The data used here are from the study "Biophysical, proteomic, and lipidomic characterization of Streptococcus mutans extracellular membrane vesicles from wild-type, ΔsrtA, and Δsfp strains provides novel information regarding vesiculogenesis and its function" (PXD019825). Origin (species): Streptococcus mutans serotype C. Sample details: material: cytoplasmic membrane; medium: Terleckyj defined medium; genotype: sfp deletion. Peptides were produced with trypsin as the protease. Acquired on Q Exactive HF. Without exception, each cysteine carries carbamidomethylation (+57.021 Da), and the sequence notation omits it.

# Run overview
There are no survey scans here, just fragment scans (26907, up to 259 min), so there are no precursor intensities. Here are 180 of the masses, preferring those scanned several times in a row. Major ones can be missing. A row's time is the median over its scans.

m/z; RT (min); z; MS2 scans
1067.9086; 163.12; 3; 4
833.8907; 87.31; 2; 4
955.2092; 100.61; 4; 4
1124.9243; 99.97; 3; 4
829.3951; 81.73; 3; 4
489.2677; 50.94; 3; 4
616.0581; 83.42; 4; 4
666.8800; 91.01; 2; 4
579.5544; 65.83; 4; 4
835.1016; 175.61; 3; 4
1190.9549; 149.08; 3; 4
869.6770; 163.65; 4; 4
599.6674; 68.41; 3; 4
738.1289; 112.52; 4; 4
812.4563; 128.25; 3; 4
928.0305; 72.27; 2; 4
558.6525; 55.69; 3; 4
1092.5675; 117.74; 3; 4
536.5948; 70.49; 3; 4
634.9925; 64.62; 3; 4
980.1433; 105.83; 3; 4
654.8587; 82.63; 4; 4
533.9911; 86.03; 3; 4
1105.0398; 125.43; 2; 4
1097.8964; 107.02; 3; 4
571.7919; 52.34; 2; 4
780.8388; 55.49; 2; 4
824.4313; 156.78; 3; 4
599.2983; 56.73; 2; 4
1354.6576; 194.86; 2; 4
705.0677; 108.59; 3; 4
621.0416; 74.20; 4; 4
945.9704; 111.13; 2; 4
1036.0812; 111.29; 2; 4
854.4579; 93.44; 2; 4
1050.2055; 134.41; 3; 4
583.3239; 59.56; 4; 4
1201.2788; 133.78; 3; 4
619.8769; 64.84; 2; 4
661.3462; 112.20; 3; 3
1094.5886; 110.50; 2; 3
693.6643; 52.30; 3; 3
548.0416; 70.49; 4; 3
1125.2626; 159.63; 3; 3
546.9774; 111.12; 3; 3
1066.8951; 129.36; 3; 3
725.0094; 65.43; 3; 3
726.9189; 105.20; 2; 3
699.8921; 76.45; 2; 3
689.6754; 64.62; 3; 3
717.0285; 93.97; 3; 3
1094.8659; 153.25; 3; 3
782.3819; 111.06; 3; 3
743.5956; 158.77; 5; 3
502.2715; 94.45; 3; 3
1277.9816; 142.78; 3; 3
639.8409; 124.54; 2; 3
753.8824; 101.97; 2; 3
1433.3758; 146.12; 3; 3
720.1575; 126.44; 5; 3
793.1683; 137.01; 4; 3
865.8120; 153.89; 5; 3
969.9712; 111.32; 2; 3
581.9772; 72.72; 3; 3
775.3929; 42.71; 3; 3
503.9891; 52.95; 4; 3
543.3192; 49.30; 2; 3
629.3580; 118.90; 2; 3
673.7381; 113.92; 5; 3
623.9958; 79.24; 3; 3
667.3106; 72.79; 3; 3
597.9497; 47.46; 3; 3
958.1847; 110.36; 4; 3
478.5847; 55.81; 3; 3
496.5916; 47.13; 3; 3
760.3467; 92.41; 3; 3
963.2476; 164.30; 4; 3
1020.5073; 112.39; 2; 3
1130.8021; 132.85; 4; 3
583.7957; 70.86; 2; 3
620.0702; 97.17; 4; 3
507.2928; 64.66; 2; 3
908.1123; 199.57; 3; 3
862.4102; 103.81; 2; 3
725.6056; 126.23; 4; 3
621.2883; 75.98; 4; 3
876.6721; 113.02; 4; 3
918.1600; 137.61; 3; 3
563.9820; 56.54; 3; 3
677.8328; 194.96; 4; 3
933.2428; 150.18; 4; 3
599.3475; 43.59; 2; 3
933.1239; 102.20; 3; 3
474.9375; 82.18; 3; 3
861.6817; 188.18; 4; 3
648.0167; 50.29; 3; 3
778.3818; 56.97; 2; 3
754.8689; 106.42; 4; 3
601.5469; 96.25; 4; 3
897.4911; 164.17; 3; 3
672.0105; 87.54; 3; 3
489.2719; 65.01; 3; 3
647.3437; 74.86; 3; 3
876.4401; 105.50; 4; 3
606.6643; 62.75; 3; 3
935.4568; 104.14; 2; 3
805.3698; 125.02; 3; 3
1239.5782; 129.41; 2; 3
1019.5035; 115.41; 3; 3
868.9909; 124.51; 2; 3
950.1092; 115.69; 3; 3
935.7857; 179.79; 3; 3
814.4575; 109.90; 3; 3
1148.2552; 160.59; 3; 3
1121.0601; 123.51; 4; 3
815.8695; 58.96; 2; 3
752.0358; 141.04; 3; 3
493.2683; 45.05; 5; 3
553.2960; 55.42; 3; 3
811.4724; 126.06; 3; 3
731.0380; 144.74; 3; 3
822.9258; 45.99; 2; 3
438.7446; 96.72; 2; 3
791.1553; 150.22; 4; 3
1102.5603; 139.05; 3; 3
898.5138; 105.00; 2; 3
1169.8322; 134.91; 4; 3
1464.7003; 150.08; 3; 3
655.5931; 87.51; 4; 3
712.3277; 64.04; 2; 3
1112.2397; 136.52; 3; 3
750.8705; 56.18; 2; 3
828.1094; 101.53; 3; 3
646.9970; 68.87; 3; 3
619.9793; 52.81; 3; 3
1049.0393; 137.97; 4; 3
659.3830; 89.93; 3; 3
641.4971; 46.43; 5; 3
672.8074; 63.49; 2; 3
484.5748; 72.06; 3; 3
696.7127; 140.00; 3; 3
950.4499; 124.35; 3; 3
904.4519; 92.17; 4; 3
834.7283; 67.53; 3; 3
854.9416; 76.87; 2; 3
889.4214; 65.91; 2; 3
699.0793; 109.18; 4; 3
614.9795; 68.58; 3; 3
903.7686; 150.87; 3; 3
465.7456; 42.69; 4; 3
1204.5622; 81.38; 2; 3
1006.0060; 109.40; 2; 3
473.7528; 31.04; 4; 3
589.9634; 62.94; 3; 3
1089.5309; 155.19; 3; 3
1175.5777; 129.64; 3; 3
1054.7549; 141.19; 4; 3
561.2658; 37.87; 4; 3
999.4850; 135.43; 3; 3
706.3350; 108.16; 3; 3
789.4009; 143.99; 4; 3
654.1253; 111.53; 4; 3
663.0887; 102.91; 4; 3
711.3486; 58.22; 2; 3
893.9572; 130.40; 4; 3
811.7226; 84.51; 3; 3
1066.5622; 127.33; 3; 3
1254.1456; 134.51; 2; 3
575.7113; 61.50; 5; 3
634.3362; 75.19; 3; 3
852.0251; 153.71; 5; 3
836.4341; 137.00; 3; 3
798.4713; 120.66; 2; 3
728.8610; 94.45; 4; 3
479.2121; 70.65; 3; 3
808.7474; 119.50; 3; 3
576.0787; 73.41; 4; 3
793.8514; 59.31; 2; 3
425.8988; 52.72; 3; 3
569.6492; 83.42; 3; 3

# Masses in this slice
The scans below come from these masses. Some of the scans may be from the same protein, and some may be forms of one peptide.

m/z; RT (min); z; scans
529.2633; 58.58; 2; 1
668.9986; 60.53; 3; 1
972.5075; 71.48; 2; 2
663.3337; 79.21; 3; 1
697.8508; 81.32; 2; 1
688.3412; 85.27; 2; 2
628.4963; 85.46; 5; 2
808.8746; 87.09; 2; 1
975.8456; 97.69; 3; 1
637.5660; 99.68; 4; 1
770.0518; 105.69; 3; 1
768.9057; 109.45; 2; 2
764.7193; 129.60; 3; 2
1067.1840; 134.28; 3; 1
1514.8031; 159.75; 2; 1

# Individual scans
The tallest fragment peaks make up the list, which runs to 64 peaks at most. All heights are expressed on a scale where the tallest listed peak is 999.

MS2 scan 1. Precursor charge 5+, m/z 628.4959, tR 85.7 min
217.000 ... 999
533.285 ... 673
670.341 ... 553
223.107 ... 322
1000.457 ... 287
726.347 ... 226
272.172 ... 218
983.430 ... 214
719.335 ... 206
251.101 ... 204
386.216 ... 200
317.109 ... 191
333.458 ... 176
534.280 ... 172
Interpreted peaks: 272.172 [y2 +PR]; 386.216 [y3 +N]; 533.285 [y4 +F]; 670.341 [y5 +H]; 1000.457 [y8 +SNE]; 719.335 [y18(3+)]; 251.101 [b2 +YS]; 983.430 [b8]; 223.107 [a2]; 317.109 [internal SND]
Top candidate: YSNDLKDFIADNHLDLTYSNEHFNPR, 0.90
Protein: Dipeptidase (SMU_1303c, Q8DTN0)

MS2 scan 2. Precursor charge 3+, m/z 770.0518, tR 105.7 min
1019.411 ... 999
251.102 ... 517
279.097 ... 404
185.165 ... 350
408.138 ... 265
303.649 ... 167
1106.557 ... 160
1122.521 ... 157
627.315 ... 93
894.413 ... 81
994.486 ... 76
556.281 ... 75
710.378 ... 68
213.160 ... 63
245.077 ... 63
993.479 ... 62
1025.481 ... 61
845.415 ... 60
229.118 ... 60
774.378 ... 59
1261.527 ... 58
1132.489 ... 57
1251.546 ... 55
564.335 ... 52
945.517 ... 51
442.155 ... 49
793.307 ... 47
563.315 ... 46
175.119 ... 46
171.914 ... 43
Interpreted peaks: 556.281 [y4]; 627.315 [y5 +A]; 774.378 [y6 +F]; 845.415 [y7 +A]; 213.160 [b2 +VI]; 993.479 [b9]; 1106.557 [b10 +L]; 563.315 [y5-CH4SO]; 185.165 [a2]; 994.486 [b9 isotope]
Top candidate: VICGSHPLELLDEAFAYM[+15.9949]VK, 0.90
Protein: UDP-N-acetylmuramoylalanine--D-glutamate ligase (murD, Q8DVE3)

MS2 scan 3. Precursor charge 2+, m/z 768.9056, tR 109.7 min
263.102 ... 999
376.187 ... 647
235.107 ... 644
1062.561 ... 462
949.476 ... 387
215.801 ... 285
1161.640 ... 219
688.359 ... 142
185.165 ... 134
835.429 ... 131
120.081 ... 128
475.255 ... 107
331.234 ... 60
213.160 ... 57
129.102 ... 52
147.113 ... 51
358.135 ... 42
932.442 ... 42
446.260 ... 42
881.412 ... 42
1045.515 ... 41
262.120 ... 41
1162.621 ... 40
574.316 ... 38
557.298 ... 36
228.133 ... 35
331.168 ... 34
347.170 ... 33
Interpreted peaks: 147.113 [y1 +K]; 331.234 [y3 +LA]; 446.260 [y4 +D]; 574.316 [y5 +Q]; 688.359 [y6 +N]; 835.429 [y7 +F]; 949.476 [y8 +N]; 1062.561 [y9 +L]; 263.102 [b2 +DF]; 376.187 [b3 +L]; 475.255 [b4 +V]; 129.102 [y1-H2O]; 557.298 [y5-NH3]; 932.442 [y8-NH3]; 235.107 [a2]; 185.165 [internal LV-CO]; 213.160 [internal LV]; 228.133 [internal LN]; 262.120 [internal NF]; 358.135 [internal NQD]; 120.081 [F immonium]
Top candidate: DFLVLNFNQDLAK, 0.99
Protein: UDP-N-acetylmuramoylalanine--D-glutamate ligase (murD, Q8DVE3)

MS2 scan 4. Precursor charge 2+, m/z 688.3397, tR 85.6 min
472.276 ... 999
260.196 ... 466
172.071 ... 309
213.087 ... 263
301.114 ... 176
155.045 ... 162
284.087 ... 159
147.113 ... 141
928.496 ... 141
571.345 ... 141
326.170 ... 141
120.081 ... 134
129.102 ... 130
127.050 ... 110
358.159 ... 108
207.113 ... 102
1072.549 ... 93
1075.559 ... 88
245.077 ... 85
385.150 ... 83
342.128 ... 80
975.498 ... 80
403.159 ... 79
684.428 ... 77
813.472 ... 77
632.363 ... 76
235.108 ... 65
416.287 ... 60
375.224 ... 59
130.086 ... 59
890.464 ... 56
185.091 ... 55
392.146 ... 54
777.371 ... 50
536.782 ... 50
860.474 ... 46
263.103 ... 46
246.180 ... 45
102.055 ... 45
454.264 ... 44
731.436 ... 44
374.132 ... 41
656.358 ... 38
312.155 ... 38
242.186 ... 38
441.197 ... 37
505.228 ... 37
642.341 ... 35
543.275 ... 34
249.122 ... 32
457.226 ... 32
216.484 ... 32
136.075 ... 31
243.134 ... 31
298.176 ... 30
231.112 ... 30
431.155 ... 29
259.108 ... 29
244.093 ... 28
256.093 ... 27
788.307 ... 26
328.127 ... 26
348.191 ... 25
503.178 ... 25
Interpreted peaks: 147.113 [y1 +K]; 260.196 [y2 +I]; 375.224 [y3 +D]; 472.276 [y4 +P]; 571.345 [y5 +V]; 684.428 [y6 +L]; 813.472 [y7 +E]; 928.496 [y8 +D]; 1075.559 [y9 +F]; 172.071 [b2 +GN]; 301.114 [b3 +E]; 129.102 [y1-H2O]; 130.086 [y1-NH3]; 242.186 [y2-H2O]; 454.264 [y4-H2O]; 155.045 [b2-NH3]; 284.087 [b3-NH3]; 431.155 [b4-NH3]; 788.307 [b7-NH3]; 185.091 [internal PD-CO]; 213.087 [internal PD]; 235.108 [internal FD-CO]; 243.134 [internal EL]; 244.093 [internal NE]; 245.077 [internal DE]; 263.103 [internal FD]; 312.155 [internal VPD]; 326.170 [internal PDI]; 358.159 [internal DEL]; 374.132 [internal EFD-H2O]; 392.146 [internal EFD]; 457.226 [internal DELV]; 505.228 [internal FDEL]; 102.055 [E immonium]; 120.081 [F immonium]
Top candidate: GNEFDELVPDIK, 0.99
Protein: UDP-N-acetylmuramoylalanine--D-glutamate ligase (murD, Q8DVE3)

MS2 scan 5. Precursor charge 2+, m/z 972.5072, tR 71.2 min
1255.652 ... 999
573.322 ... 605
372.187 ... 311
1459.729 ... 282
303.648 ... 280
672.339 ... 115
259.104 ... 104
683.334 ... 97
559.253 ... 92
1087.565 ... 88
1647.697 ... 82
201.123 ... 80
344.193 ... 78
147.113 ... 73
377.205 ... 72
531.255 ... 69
Interpreted peaks: 147.113 [y1 +K]; 377.205 [y3 +TE]; 573.322 [y5 +PV]; 1087.565 [y10]; 1255.652 [y12 +PA]; 1459.729 [y14 +GF]; 201.123 [b2 +LS]; 372.187 [b4 +GN]; 672.339 [b7-NH3]; 344.193 [a4]; 259.104 [internal SGN]
Top candidate: LSGNIGFPASEVAQPVTEK, 0.90
Protein: UDP-N-acetylmuramoylalanine--D-glutamate ligase (murD, Q8DVE3)

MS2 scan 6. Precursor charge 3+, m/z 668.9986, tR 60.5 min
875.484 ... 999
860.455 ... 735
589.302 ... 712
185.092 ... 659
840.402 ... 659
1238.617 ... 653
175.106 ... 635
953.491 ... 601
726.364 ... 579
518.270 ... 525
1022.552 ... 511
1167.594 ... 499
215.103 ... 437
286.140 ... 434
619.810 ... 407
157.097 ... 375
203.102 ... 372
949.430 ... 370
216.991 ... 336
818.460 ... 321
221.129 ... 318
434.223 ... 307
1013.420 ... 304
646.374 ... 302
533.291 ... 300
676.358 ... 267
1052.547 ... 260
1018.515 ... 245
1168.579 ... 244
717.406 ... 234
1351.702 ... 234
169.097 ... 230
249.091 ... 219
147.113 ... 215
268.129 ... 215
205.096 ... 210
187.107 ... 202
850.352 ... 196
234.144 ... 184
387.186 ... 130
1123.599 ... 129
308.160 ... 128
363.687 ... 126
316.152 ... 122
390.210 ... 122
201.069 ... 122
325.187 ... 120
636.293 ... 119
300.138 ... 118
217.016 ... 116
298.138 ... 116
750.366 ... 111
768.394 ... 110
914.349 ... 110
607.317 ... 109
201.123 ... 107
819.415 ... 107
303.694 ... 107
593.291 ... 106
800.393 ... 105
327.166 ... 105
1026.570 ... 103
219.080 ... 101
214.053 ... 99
Interpreted peaks: 518.270 [y5]; 589.302 [y6 +A]; 726.364 [y7 +H]; 363.687 [y7(2+)]; 840.402 [y8 +N]; 953.491 [y9 +L]; 1052.547 [y10 +V]; 1167.594 [y11 +D]; 1238.617 [y12 +A]; 619.810 [y12(2+)]; 1351.702 [y13 +I]; 676.358 [y13(2+)]; 800.393 [y15(2+) +TM[+15.9949]]; 203.102 [b2 +TT]; 768.394 [y15-CH4SO(2+)]; 185.092 [b2-H2O]; 286.140 [b3-H2O]; 387.186 [b4-H2O]; 175.106 [a2]; 187.107 [internal DV-CO]; 215.103 [internal DV]; 249.091 [internal TM[+15.9949]]
Top candidate: TTTTTM[+15.9949]IADVLNHAGQSAR at M+1, 0.99
Protein: UDP-N-acetylmuramoylalanine--D-glutamate ligase (murD, Q8DVE3)

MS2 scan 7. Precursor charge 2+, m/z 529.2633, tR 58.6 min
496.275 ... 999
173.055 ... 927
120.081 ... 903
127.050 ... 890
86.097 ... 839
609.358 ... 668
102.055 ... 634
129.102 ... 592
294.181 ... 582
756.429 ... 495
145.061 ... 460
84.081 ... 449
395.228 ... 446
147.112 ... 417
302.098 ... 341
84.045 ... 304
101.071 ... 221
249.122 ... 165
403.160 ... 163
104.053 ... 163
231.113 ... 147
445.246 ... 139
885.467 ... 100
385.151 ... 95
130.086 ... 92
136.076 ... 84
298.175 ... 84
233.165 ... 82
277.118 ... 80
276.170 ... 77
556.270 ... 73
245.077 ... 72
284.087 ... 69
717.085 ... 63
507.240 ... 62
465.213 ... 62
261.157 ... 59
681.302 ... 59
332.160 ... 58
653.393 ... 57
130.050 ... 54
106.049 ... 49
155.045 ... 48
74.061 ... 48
Interpreted peaks: 147.112 [y1 +K]; 294.181 [y2 +F]; 395.228 [y3 +T]; 496.275 [y4 +T]; 609.358 [y5 +I]; 756.429 [y6 +F]; 885.467 [y7 +E]; 173.055 [b2 +GD]; 302.098 [b3 +E]; 129.102 [y1-H2O]; 130.086 [y1-NH3]; 276.170 [y2-H2O]; 155.045 [b2-H2O]; 284.087 [b3-H2O]; 145.061 [a2]; 231.113 [internal TF-H2O]; 245.077 [internal DE]; 249.122 [internal TF]; 277.118 [internal EF]; 74.061 [T immonium]; 84.045 [E-H2O immonium]; 84.081 [K-NH3 immonium]; 86.097 [L/I immonium]; 102.055 [E immonium]; 120.081 [F immonium]
Top candidate: GDEFITTFK, 0.99
Protein: UDP-N-acetylmuramoylalanine--D-glutamate ligase (murD, Q8DVE3)

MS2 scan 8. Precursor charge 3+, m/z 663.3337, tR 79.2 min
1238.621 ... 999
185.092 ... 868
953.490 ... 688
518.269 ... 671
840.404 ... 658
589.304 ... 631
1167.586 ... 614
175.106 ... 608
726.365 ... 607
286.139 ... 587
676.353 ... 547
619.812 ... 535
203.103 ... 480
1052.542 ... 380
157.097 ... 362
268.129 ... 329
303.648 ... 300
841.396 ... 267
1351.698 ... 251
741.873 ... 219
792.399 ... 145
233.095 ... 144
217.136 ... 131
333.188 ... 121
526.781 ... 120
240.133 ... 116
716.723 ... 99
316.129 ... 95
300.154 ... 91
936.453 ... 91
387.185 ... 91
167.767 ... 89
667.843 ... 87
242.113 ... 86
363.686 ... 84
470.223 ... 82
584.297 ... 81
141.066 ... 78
Interpreted peaks: 333.188 [y3 +SAR]; 518.269 [y5 +GQ]; 589.304 [y6 +A]; 726.365 [y7 +H]; 363.686 [y7(2+)]; 840.404 [y8 +N]; 953.490 [y9 +L]; 1052.542 [y10 +V]; 526.781 [y10(2+)]; 1167.586 [y11 +D]; 584.297 [y11(2+)]; 1238.621 [y12 +A]; 619.812 [y12(2+)]; 1351.698 [y13 +I]; 676.353 [y13(2+)]; 741.873 [y14(2+) +M]; 792.399 [y15(2+) +T]; 203.103 [b2 +TT]; 936.453 [y9-NH3]; 667.843 [y13-NH3(2+)]; 185.092 [b2-H2O]; 286.139 [b3-H2O]; 387.185 [b4-H2O]; 175.106 [a2]; 233.095 [internal TM]; 300.154 [internal IAD]
Top candidate: TTTTTMIADVLNHAGQSAR, 0.99
Protein: UDP-N-acetylmuramoylalanine--D-glutamate ligase (murD, Q8DVE3)

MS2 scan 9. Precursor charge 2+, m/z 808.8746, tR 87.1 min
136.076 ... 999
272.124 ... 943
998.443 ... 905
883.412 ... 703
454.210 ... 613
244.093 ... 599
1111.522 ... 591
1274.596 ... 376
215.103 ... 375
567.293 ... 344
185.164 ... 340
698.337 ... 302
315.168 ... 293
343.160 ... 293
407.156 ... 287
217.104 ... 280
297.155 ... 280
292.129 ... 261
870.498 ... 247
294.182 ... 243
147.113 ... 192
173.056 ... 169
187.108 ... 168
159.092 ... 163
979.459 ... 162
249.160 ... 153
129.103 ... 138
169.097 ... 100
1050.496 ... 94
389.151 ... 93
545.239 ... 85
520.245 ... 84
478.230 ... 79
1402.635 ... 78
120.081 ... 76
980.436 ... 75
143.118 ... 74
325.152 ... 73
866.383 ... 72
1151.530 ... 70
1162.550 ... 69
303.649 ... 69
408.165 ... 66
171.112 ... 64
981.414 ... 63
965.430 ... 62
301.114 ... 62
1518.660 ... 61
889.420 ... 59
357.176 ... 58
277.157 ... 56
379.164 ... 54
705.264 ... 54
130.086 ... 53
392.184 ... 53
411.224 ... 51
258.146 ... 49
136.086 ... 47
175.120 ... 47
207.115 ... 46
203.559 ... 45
Interpreted peaks: 147.113 [y1 +K]; 294.182 [y2 +F]; 454.210 [y3 +C]; 567.293 [y4 +L]; 698.337 [y5 +M]; 883.412 [y7 +GQ]; 998.443 [y8 +D]; 1111.522 [y9 +L]; 1274.596 [y10 +Y]; 1402.635 [y12 +GA]; 215.103 [b2 +VD]; 272.124 [b3 +G]; 343.160 [b4 +A]; 129.103 [y1-H2O]; 130.086 [y1-NH3]; 277.157 [y2-NH3]; 866.383 [y7-NH3]; 980.436 [y8-H2O]; 981.414 [y8-NH3]; 325.152 [b4-H2O]; 187.108 [a2]; 315.168 [a4]; 173.056 [internal DG]; 244.093 [internal DGA]; 292.129 [internal GAY]; 301.114 [internal DGQ]; 392.184 [internal YLD]; 407.156 [internal DGAY]; 120.081 [F immonium]; 136.076 [Y immonium]
Top candidate: VDGAYLDGQMLCFK, 0.99
Protein: UDP-N-acetylmuramoylalanine--D-glutamate ligase (murD, Q8DVE3)

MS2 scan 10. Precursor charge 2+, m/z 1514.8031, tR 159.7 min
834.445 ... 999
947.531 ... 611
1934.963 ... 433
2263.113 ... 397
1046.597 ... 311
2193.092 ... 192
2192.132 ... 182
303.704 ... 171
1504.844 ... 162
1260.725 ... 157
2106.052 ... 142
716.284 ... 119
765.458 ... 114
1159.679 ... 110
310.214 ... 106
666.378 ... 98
Interpreted peaks: 834.445 [y7]; 947.531 [y8 +L]; 1046.597 [y9 +V]; 1159.679 [y10 +L]; 1260.725 [y11 +T]; 1504.844 [y13 +ML]; 1934.963 [y17]; 2192.132 [y20 +SGI]; 666.378 [b7]; 765.458 [b8 +V]; 310.214 [internal PLV]
Top candidate: VLGADPLVASGIGEEDMLTLVLPYIQSAR at M+1, 0.90
Protein: Dipeptidase (SMU_1303c, Q8DTN0)

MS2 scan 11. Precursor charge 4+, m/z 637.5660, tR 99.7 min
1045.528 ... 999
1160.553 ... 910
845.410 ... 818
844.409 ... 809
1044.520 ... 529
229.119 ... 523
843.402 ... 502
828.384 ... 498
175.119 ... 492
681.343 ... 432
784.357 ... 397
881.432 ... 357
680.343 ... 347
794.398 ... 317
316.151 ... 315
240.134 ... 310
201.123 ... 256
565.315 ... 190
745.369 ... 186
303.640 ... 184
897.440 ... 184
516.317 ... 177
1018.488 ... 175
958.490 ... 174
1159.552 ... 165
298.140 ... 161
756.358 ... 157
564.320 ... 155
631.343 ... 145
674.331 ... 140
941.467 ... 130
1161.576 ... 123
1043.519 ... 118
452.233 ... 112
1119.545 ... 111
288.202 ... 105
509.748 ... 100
Interpreted peaks: no ion series assigned
Top candidate: unidentified

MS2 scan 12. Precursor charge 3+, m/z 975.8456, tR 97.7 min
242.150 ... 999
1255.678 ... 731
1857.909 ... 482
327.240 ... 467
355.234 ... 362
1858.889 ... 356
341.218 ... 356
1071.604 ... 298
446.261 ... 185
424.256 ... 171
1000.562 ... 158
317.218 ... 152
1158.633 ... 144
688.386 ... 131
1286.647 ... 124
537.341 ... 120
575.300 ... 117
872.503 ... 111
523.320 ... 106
Interpreted peaks: 317.218 [y3 +GIK]; 446.261 [y4 +E]; 575.300 [y5 +E]; 688.386 [y6 +L]; 872.503 [y8 +AL]; 1000.562 [y9 +Q]; 1071.604 [y10 +A]; 1158.633 [y11 +S]; 1255.678 [y12 +P]; 1857.909 [y17]; 242.150 [b3 +LGA]; 355.234 [b4 +I]; 537.341 [b6-H2O]; 327.240 [a4]; 341.218 [internal GAIV]
Top candidate: LGAIVTVNDGKPFDENPSAQALLEEGIK, 0.90
Protein: UDP-N-acetylmuramoylalanine--D-glutamate ligase (murD, Q8DVE3)

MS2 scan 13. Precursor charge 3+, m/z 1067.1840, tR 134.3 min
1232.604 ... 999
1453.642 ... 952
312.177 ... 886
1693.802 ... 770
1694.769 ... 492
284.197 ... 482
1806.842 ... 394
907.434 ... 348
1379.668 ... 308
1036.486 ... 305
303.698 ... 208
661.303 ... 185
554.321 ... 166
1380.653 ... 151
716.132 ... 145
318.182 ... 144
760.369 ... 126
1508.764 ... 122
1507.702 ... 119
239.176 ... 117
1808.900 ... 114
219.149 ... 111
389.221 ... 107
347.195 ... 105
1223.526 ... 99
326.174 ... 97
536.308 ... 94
Interpreted peaks: 312.177 [y2 +HR]; 661.303 [y5 +FSD]; 760.369 [y6 +V]; 907.434 [y7 +F]; 1036.486 [y8 +E]; 1232.604 [y10 +PV]; 1379.668 [y11 +F]; 1693.802 [y14 +GEQ]; 284.197 [b3 +IAV]; 318.182 [internal AVF]
Top candidate: IAVFASGN[+0.9840]GSNFQVIGEQFPVEFVFSDHR, 0.65; or IAVFASGNGSN[+0.9840]FQVIGEQFPVEFVFSDHR, 0.10; or IAVFASGNGSNFQVIGEQ[+0.9840]FPVEFVFSDHR, 0.05
Protein: Phosphoribosylglycinamide formyltransferase (purN, A0AAX1K1L7)

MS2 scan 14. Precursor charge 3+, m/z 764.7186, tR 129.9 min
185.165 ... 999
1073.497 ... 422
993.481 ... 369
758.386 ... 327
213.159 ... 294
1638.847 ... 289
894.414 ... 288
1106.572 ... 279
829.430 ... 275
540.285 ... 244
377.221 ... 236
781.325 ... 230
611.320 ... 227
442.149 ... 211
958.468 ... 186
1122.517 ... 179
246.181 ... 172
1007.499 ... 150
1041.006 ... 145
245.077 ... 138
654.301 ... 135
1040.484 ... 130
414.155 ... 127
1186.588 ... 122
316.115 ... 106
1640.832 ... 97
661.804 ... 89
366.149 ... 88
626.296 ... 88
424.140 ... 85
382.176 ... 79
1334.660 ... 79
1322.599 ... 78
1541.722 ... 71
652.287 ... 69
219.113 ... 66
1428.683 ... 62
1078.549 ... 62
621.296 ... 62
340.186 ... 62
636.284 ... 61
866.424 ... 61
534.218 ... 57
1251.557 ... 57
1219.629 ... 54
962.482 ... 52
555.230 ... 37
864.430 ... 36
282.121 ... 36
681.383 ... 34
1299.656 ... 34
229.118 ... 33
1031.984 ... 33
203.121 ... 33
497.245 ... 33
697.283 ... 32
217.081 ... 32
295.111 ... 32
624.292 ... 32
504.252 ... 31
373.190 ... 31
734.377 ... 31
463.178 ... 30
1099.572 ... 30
Compared with scan 2, the neutral mass is about 16.00 Da lighter. Recurring here: that scan's b2, b9 and b10. Shifted by that mass: scan 2's y4 to 540.285, y5 to 611.320, y6 to 758.386, y7 to 829.430.
Interpreted peaks: 246.181 [y2 +VK]; 377.221 [y3 +M]; 540.285 [y4 +Y]; 611.320 [y5 +A]; 758.386 [y6 +F]; 829.430 [y7 +A]; 958.468 [y8 +E]; 1073.497 [y9 +D]; 1186.588 [y10 +L]; 1299.656 [y11 +L]; 1428.683 [y12 +E]; 1638.847 [y14 +PL]; 1040.484 [y18(2+)]; 213.159 [b2 +VI]; 373.190 [b3 +C]; 654.301 [b6 +GSH]; 864.430 [b8 +PL]; 993.481 [b9 +E]; 497.245 [b9(2+)]; 1106.572 [b10 +L]; 1219.629 [b11 +L]; 1334.660 [b12 +D]; 1031.984 [y18-NH3(2+)]; 636.284 [b6-H2O]; 185.165 [a2]; 217.081 [internal DE-CO]; 219.113 [internal AF]; 229.118 [internal LD]; 245.077 [internal DE]; 282.121 [internal GSH]; 295.111 [internal YM]; 316.115 [internal DEA]; 340.186 [internal PLE]; 366.149 [internal AYM]; 382.176 [internal FAY]; 442.149 [internal CGSH]; 463.178 [internal DEAF]; 681.383 [internal PLELLD]
Top candidate: VICGSHPLELLDEAFAYMVK, 0.99
Protein: UDP-N-acetylmuramoylalanine--D-glutamate ligase (murD, Q8DVE3)

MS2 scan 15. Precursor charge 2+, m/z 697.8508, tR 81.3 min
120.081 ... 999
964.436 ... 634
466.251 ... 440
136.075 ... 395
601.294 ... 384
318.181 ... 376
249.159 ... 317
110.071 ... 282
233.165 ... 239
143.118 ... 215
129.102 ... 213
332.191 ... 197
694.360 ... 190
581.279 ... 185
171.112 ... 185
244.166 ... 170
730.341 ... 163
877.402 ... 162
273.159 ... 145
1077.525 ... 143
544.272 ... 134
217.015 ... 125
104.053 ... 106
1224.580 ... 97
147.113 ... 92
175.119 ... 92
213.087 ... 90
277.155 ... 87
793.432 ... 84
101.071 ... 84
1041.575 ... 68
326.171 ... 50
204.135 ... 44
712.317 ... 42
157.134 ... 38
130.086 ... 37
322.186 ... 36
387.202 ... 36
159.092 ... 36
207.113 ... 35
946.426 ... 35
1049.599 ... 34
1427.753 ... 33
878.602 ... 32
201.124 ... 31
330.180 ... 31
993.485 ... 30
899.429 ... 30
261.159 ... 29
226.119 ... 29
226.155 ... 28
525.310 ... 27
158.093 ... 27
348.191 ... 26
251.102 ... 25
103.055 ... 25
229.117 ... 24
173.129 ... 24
Interpreted peaks: 147.113 [y1 +K]; 204.135 [y2 +G]; 332.191 [y4 +GA]; 544.272 [y6 +PD]; 601.294 [y7 +G]; 730.341 [y8 +E]; 877.402 [y9 +F]; 964.436 [y10 +S]; 1077.525 [y11 +I]; 1224.580 [y12 +F]; 171.112 [b2 +GI]; 318.181 [b3 +F]; 129.102 [y1-H2O]; 130.086 [y1-NH3]; 712.317 [y8-H2O]; 946.426 [y10-H2O]; 143.118 [a2]; 173.129 [internal IS-CO]; 201.124 [internal IS]; 213.087 [internal PD]; 233.165 [internal IF-CO]; 261.159 [internal IF]; 330.180 [internal FIS-H2O]; 348.191 [internal FIS]; 120.081 [F immonium]
Top candidate: GIFISFEGPDGAGK, 0.99
Protein: Thymidylate kinase (tmk, Q8DSU6)

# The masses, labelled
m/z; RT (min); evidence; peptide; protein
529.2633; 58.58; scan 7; GDEFITTFK; murD
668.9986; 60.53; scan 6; TTTTTM[+15.9949]IADVLNHAGQSAR at M+1; murD
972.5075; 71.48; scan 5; LSGNIGFPASEVAQPVTEK; murD
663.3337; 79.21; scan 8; TTTTTMIADVLNHAGQSAR; murD
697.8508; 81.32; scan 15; GIFISFEGPDGAGK; tmk
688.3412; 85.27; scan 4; GNEFDELVPDIK; murD
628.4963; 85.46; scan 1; YSNDLKDFIADNHLDLTYSNEHFNPR; Dipeptidase (Q8DTN0)
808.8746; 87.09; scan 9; VDGAYLDGQMLCFK; murD
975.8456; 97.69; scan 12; LGAIVTVNDGKPFDENPSAQALLEEGIK; murD
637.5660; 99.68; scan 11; not assigned; -
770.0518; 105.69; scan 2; VICGSHPLELLDEAFAYM[+15.9949]VK; murD
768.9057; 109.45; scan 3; DFLVLNFNQDLAK; murD
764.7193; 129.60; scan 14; VICGSHPLELLDEAFAYMVK; murD
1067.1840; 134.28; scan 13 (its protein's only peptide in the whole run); IAVFASGN[+0.9840]GSNFQVIGEQFPVEFVFSDHR (uncertain); purN (rests on one peptide)
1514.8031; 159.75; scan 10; VLGADPLVASGIGEEDMLTLVLPYIQSAR at M+1; Dipeptidase (Q8DTN0)

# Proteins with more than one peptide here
- Scans 1 and 10: 2 peptides of Dipeptidase (SMU_1303c, Q8DTN0). These scans cover residues 104-132 and 204-229 of its 466 residues.
- Scans 2, 3, 4, 5, 6, 7, 8, 9, 12 and 14: 8 peptides of UDP-N-acetylmuramoylalanine--D-glutamate ligase (murD, Q8DVE3). These scans cover residues 31-78, 124-161, 218-230, 249-262, 359-370 and 438-446 of its 451 residues.